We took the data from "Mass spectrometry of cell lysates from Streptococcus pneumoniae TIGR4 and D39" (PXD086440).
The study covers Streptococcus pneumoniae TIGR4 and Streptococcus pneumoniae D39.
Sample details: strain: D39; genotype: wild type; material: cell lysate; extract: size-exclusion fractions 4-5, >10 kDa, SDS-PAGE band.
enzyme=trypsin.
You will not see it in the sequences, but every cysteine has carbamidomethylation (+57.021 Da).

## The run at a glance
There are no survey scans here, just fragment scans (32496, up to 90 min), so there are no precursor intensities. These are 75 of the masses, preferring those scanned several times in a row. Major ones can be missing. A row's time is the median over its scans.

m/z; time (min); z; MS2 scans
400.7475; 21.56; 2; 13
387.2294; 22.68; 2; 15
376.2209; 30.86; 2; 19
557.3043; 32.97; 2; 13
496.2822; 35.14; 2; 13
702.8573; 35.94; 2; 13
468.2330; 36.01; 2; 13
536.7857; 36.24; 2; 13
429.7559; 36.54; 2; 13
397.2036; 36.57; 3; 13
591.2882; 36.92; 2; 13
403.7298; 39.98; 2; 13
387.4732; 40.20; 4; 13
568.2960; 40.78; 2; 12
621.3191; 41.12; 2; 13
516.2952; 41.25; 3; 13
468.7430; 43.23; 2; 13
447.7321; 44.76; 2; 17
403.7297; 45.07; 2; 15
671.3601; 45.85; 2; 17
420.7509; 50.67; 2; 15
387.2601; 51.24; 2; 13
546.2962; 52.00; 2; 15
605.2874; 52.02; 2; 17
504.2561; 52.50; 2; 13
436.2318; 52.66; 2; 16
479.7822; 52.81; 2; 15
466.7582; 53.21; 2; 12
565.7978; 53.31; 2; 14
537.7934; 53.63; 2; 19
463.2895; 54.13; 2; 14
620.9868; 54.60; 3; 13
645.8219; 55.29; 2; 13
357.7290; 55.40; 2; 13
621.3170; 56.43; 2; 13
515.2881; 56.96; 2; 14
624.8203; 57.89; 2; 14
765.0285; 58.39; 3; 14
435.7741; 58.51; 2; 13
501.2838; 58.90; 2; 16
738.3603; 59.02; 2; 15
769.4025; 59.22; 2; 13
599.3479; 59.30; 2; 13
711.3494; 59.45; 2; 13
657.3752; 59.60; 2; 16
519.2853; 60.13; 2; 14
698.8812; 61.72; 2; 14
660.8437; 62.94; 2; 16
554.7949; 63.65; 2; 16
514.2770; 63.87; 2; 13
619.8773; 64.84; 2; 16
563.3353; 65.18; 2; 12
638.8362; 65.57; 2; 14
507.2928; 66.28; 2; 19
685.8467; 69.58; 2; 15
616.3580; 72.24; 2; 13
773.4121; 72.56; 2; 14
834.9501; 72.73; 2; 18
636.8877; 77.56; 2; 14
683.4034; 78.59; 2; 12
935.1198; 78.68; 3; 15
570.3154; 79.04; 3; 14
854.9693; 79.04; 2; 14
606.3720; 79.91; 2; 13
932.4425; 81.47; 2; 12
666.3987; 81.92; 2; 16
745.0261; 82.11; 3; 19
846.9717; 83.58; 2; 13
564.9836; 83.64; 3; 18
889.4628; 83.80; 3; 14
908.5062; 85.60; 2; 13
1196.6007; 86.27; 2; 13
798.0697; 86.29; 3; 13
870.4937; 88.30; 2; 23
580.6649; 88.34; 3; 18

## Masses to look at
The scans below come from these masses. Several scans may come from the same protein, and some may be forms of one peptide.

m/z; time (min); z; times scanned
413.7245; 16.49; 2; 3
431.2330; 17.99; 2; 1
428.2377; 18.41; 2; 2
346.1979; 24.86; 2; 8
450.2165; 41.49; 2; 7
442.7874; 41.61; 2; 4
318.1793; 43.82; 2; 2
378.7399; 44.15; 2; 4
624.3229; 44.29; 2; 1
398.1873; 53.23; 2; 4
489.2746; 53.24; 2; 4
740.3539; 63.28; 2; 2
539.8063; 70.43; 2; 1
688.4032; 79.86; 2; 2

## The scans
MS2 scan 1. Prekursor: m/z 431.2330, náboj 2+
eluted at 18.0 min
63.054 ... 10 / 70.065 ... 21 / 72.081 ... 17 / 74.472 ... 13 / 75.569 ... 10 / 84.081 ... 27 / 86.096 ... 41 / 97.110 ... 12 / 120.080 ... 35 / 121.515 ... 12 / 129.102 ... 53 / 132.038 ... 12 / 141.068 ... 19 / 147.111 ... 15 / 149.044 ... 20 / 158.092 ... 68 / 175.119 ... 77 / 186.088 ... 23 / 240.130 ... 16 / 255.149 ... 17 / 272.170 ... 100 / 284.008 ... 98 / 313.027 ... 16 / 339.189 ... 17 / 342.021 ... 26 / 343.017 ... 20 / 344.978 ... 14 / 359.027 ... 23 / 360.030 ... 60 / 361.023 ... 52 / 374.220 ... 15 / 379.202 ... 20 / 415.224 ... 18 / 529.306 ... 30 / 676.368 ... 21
Assignment: NAFKEPR, 0.90
Ion assignments: 175.119 [y1]; 272.170 [y2]; 529.306 [y4]; 676.368 [y5]; 186.088 [b2]; 255.149 [y2-NH3]; 158.092 [a2]; 70.065 [P immonium]; 84.081 [K-NH3 immonium]; 120.080 [F immonium]

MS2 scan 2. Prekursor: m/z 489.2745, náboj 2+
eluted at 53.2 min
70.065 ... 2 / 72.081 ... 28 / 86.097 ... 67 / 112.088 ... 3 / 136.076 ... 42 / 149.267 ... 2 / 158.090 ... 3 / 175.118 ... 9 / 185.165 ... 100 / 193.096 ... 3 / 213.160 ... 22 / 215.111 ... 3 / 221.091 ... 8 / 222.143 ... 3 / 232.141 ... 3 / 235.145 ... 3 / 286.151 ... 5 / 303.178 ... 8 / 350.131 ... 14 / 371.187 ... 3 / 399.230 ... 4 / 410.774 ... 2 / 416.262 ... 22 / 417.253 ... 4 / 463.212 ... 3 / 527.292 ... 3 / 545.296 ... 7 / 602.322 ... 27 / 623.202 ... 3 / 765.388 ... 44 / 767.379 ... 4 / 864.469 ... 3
Assignment: LVYGELAGR, 0.99
Ion assignments: 175.118 [y1]; 232.141 [y2]; 303.178 [y3]; 416.262 [y4]; 545.296 [y5]; 602.322 [y6]; 765.388 [y7]; 864.469 [y8]; 213.160 [b2]; 158.090 [y1-NH3]; 215.111 [y2-NH3]; 286.151 [y3-NH3]; 399.230 [y4-NH3]; 527.292 [y5-H2O]; 185.165 [a2]; 193.096 [internal YG-CO]; 221.091 [internal YG]; 72.081 [V immonium]; 86.097 [L/I immonium]; 112.088 [R-NH3 immonium]; 136.076 [Y immonium]

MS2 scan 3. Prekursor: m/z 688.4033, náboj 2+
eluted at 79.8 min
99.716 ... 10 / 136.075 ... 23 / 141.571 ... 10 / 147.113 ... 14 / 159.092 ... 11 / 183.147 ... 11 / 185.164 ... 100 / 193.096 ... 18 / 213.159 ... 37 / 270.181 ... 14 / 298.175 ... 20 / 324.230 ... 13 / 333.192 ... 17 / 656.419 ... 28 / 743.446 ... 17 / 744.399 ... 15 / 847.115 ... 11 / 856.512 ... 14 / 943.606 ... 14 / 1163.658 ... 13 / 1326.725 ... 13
Assignment: LVGYSISPILWK, 0.99
Ion assignments: 147.113 [y1]; 333.192 [y2]; 656.419 [y5]; 743.446 [y6]; 1163.658 [y10]; 213.159 [b2]; 270.181 [b3]; 185.164 [a2]; 298.175 [internal ISP]; 324.230 [internal PIL]; 136.075 [Y immonium]; 159.092 [W immonium]

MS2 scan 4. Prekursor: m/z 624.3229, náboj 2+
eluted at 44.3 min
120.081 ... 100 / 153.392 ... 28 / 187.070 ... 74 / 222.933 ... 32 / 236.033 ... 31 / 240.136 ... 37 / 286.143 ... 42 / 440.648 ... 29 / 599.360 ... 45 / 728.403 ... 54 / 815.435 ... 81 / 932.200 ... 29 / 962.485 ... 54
Assignment: EGVFSEQARPK, 0.99
Ion assignments: 599.360 [y5]; 728.403 [y6]; 815.435 [y7]; 187.070 [b2]; 286.143 [b3]; 120.081 [F immonium]

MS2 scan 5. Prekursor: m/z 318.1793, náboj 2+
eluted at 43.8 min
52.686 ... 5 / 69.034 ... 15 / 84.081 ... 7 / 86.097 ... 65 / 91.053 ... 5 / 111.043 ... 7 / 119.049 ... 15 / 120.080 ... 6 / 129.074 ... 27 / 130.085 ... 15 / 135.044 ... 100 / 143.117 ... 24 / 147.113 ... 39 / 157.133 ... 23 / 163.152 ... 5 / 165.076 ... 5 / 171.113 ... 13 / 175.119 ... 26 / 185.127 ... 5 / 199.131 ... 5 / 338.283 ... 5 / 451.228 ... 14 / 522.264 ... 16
Assignment: no confident match

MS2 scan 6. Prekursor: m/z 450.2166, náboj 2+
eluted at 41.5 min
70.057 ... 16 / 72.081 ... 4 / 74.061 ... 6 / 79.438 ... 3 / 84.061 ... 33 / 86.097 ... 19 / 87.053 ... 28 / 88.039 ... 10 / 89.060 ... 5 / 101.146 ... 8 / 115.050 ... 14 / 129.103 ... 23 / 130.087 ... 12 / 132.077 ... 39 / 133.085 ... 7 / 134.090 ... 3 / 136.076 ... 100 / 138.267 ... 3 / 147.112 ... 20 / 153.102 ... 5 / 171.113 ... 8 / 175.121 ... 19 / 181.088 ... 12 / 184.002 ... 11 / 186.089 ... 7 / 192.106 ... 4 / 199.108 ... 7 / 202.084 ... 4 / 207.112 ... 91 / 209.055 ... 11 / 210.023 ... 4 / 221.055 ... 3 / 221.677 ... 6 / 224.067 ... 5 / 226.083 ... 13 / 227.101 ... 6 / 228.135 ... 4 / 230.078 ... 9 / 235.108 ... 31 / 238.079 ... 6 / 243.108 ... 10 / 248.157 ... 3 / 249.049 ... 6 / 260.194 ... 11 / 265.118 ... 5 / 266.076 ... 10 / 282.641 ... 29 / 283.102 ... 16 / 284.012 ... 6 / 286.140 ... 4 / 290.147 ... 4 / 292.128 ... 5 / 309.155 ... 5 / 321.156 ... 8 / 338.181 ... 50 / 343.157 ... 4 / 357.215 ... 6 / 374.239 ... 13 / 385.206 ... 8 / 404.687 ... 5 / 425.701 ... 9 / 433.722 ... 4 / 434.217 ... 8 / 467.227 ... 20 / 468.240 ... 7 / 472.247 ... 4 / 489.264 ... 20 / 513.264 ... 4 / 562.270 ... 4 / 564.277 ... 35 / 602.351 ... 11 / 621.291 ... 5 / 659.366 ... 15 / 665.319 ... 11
Assignment: AYTPEYR, 0.95
Ion assignments: 175.121 [y1]; 338.181 [y2]; 467.227 [y3]; 564.277 [y4]; 282.641 [y4++]; 665.319 [y5]; 235.108 [b2]; 321.156 [y2-NH3]; 207.112 [a2]; 74.061 [T immonium]; 136.076 [Y immonium]

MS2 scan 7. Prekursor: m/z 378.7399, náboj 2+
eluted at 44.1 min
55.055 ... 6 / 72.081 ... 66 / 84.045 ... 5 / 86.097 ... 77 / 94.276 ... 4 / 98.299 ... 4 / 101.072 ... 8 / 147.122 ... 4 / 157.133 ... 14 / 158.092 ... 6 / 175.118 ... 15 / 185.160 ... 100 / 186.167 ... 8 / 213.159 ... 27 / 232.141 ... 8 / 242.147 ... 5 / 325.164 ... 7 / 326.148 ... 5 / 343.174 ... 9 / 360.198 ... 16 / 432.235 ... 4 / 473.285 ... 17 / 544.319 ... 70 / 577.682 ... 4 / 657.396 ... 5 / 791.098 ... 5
Assignment: VLALQGR, 0.99
Ion assignments: 175.118 [y1]; 232.141 [y2]; 360.198 [y3]; 473.285 [y4]; 544.319 [y5]; 657.396 [y6]; 213.159 [b2]; 158.092 [y1-NH3]; 343.174 [y3-NH3]; 242.147 [internal LQ]; 72.081 [V immonium]; 84.045 [Q-NH3 immonium]; 86.097 [L/I immonium]; 101.072 [Q immonium]

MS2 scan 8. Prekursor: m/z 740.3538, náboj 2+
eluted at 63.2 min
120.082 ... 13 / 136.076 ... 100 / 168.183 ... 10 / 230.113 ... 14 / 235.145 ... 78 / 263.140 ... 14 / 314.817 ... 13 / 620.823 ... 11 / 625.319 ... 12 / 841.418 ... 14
Assignment: YVTGAFSEYDLSK, 0.60; something unlisted, 0.40
Ion assignments: 625.319 [y5]; 263.140 [b2]; 235.145 [a2]; 230.113 [internal TGA]; 120.082 [F immonium]; 136.076 [Y immonium]

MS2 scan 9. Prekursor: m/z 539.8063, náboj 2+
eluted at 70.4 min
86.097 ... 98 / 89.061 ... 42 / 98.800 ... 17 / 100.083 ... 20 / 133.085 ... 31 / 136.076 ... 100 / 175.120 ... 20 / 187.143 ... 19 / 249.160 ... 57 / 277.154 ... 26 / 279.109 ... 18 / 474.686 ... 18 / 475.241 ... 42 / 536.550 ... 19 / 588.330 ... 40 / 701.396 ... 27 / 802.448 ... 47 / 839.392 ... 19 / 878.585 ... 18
Assignment: LYTLIWNR, 0.99
Ion assignments: 175.120 [y1]; 475.241 [y3]; 588.330 [y4]; 701.396 [y5]; 802.448 [y6]; 277.154 [b2]; 249.160 [a2]; 86.097 [L/I immonium]; 136.076 [Y immonium]

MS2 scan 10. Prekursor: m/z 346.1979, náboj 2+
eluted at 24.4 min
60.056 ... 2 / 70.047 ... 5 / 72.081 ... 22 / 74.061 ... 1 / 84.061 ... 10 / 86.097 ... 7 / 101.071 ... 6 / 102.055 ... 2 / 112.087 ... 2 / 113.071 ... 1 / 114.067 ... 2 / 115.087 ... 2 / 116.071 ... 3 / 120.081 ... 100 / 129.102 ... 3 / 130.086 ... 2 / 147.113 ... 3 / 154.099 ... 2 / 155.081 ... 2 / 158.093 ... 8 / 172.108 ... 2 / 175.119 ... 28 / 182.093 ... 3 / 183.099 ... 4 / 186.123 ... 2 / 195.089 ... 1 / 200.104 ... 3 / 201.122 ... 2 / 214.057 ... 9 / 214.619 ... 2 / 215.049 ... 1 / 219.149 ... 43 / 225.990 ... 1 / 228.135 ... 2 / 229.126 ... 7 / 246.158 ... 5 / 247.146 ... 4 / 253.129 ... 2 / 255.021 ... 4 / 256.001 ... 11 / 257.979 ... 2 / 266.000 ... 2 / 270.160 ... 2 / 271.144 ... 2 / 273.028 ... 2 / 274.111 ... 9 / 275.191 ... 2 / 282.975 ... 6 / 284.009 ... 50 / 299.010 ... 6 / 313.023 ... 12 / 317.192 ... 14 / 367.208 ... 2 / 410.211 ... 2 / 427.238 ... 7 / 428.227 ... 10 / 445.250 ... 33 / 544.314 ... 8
Assignment: no confident match

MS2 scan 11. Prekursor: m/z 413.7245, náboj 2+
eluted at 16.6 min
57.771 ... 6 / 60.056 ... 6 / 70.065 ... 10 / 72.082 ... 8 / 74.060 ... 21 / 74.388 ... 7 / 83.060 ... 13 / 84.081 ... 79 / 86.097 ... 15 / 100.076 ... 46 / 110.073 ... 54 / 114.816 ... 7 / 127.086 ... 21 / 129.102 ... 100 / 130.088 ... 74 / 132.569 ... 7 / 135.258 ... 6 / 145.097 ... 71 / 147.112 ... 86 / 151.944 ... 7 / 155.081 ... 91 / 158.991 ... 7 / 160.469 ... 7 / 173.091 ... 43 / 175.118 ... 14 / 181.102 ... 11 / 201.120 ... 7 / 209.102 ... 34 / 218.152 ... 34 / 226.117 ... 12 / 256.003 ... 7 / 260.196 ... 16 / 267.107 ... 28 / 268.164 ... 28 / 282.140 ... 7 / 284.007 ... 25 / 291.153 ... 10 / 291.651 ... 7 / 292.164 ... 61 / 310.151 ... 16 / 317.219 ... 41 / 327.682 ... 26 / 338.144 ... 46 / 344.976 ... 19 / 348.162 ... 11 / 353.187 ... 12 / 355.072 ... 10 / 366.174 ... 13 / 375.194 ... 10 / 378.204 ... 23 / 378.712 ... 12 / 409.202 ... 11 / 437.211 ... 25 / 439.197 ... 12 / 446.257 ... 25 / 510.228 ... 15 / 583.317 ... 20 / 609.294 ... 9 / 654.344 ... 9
Assignment: ATAHEVAK, 0.99
Ion assignments: 147.112 [y1]; 218.152 [y2]; 317.219 [y3]; 446.257 [y4]; 583.317 [y5]; 292.164 [y5++]; 327.682 [y6++]; 378.204 [y7++]; 173.091 [b2]; 510.228 [b5]; 609.294 [b6]; 129.102 [y1-H2O]; 130.088 [y1-NH3]; 201.120 [y2-NH3]; 155.081 [b2-H2O]; 226.117 [b3-H2O]; 145.097 [a2]; 209.102 [internal AH]; 267.107 [internal HE]; 310.151 [internal TAH]; 338.144 [internal AHE]; 348.162 [internal HEV-H2O]; 366.174 [internal HEV]; 437.211 [internal AHEV]; 72.082 [V immonium]; 74.060 [T immonium]; 84.081 [K-NH3 immonium]; 110.073 [H immonium]

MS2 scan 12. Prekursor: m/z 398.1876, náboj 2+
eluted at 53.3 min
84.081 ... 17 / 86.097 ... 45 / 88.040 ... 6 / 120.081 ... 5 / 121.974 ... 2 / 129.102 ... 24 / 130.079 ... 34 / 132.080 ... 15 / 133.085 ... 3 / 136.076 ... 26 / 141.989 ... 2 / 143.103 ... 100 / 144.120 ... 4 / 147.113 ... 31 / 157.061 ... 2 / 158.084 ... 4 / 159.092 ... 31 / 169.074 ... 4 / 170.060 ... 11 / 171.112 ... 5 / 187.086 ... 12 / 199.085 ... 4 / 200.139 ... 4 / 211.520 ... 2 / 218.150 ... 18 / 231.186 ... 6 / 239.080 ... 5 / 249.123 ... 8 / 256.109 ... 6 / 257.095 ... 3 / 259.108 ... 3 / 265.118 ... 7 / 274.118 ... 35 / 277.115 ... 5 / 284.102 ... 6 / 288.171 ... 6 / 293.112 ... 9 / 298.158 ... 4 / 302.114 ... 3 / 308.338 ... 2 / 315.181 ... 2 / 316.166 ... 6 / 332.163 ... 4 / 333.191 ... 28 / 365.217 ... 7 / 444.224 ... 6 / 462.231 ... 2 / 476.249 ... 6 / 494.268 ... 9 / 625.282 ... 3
Assignment: none found

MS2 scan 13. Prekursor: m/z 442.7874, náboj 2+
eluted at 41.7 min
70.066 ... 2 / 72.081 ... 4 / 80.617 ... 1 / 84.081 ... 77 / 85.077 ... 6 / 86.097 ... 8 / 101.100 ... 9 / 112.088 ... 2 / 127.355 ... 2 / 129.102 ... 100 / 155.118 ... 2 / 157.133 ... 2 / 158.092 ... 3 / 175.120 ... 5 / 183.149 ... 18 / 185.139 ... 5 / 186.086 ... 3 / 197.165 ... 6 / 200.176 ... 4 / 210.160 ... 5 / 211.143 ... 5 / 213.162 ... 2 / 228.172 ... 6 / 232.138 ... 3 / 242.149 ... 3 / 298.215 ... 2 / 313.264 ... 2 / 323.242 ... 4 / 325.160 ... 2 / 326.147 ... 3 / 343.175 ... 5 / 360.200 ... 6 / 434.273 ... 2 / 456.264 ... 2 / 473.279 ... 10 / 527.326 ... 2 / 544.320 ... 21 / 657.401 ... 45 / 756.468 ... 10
Compared with scan 7, this peptide measures about 128.10 Da heavier. Recurring here: scan 7's y1, y2, y3, y4, y5 and y6.
Assignment: KVLALQGR, 0.99
Ion assignments: 175.120 [y1]; 232.138 [y2]; 360.200 [y3]; 473.279 [y4]; 544.320 [y5]; 657.401 [y6]; 756.468 [y7]; 228.172 [b2]; 158.092 [y1-NH3]; 343.175 [y3-NH3]; 456.264 [y4-NH3]; 210.160 [b2-H2O]; 211.143 [b2-NH3]; 323.242 [b3-H2O]; 200.176 [a2]; 313.264 [a3]; 434.273 [p-NH3++]; 298.215 [internal LAL]; 72.081 [V immonium]; 84.081 [K-NH3 immonium]; 86.097 [L/I immonium]; 112.088 [R-NH3 immonium]

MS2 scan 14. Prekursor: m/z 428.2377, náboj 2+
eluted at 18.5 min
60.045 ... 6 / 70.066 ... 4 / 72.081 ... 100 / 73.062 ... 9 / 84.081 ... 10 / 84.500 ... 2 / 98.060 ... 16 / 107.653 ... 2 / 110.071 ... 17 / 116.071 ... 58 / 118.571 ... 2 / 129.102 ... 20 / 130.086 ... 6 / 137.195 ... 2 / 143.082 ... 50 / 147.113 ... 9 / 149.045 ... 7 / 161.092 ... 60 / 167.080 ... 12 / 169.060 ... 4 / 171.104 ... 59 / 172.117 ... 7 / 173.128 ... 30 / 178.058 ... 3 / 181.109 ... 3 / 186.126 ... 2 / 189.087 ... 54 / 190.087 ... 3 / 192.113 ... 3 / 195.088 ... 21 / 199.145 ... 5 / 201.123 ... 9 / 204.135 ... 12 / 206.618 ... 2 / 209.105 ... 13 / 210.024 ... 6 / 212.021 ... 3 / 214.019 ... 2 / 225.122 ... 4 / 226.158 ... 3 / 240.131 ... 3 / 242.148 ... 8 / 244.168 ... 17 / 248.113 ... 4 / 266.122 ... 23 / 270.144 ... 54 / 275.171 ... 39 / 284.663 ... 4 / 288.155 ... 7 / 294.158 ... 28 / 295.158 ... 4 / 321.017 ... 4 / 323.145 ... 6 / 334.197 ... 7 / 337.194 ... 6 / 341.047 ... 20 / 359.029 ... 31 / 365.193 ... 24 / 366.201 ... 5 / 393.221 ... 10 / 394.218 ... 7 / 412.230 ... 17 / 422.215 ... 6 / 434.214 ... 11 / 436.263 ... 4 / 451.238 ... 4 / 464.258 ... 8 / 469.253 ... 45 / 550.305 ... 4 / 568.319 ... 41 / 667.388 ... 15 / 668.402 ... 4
Assignment: STVVGHAGK, 0.99
Ion assignments: 147.113 [y1]; 204.135 [y2]; 275.171 [y3]; 412.230 [y4]; 206.618 [y4++]; 469.253 [y5]; 568.319 [y6]; 284.663 [y6++]; 667.388 [y7]; 334.197 [y7++]; 189.087 [b2]; 288.155 [b3]; 129.102 [y1-H2O]; 130.086 [y1-NH3]; 394.218 [y4-H2O]; 270.144 [b3-H2O]; 60.045 [a1]; 161.092 [a2]; 173.128 [internal TV-CO]; 181.109 [internal HA-CO]; 195.088 [internal GH]; 199.145 [internal VV]; 201.123 [internal TV]; 209.105 [internal HA]; 266.122 [internal GHA]; 294.158 [internal VGH]; 323.145 [internal GHAG]; 365.193 [internal VGHA]; 393.221 [internal VVGH]; 72.081 [V immonium]; 84.081 [K-NH3 immonium]; 110.071 [H immonium]

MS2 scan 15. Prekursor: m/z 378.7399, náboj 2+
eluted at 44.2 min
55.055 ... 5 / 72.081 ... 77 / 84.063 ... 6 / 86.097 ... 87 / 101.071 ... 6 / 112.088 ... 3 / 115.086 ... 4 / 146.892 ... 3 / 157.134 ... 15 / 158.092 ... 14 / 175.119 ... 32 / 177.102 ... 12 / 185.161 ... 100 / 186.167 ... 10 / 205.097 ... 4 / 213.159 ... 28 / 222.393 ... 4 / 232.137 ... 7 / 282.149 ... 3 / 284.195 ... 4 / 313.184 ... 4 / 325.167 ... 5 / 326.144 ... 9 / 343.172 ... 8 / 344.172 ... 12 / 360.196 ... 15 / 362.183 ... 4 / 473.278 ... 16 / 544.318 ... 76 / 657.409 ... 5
Same precursor as scan 7 and at about the same time. The peaks in common include scan 7's b2, y1, y2, y3, y4, y5 and y6.
Assignment: VLALQGR, 0.99
Ion assignments: 175.119 [y1]; 232.137 [y2]; 360.196 [y3]; 473.278 [y4]; 544.318 [y5]; 657.409 [y6]; 213.159 [b2]; 284.195 [b3]; 158.092 [y1-NH3]; 343.172 [y3-NH3]; 185.161 [a2]; 313.184 [internal ALQ]; 72.081 [V immonium]; 86.097 [L/I immonium]; 101.071 [Q immonium]; 112.088 [R-NH3 immonium]

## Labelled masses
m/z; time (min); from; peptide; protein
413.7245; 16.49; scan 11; ATAHEVAK; Purine nucleoside phosphorylase (A0A0H2ZMH6)
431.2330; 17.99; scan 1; NAFKEPR; topA
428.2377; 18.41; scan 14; STVVGHAGK; Purine nucleoside phosphorylase (A0A0H2ZMH6)
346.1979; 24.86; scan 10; unassigned; -
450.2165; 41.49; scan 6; AYTPEYR; Purine nucleoside phosphorylase (A0A0H2ZMH6)
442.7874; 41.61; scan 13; KVLALQGR; Purine nucleoside phosphorylase (A0A0H2ZMH6)
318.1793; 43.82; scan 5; unassigned; -
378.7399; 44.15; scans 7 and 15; VLALQGR; Purine nucleoside phosphorylase (A0A0H2ZMH6)
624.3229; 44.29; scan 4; EGVFSEQARPK; thyA
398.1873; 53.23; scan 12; unassigned; -
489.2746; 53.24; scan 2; LVYGELAGR; Purine nucleoside phosphorylase (A0A0H2ZMH6)
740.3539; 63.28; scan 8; YVTGAFSEYDLSK (uncertain); thyA, if the peptide is right
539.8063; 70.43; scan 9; LYTLIWNR; topA
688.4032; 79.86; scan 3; LVGYSISPILWK; topA

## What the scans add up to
- Scans 1, 3 and 9: 3 peptides of DNA topoisomerase 1 (topA, A0A0H2ZPV8). These scans cover residues 131-137, 156-167 and 379-386 of its 695 residues.
- Scans 2, 6, 7, 11, 13, 14 and 15: 6 peptides of Purine nucleoside phosphorylase (SPD_0726, A0A0H2ZMH6). These scans cover residues 56-81 and 157-171 of its 269 residues.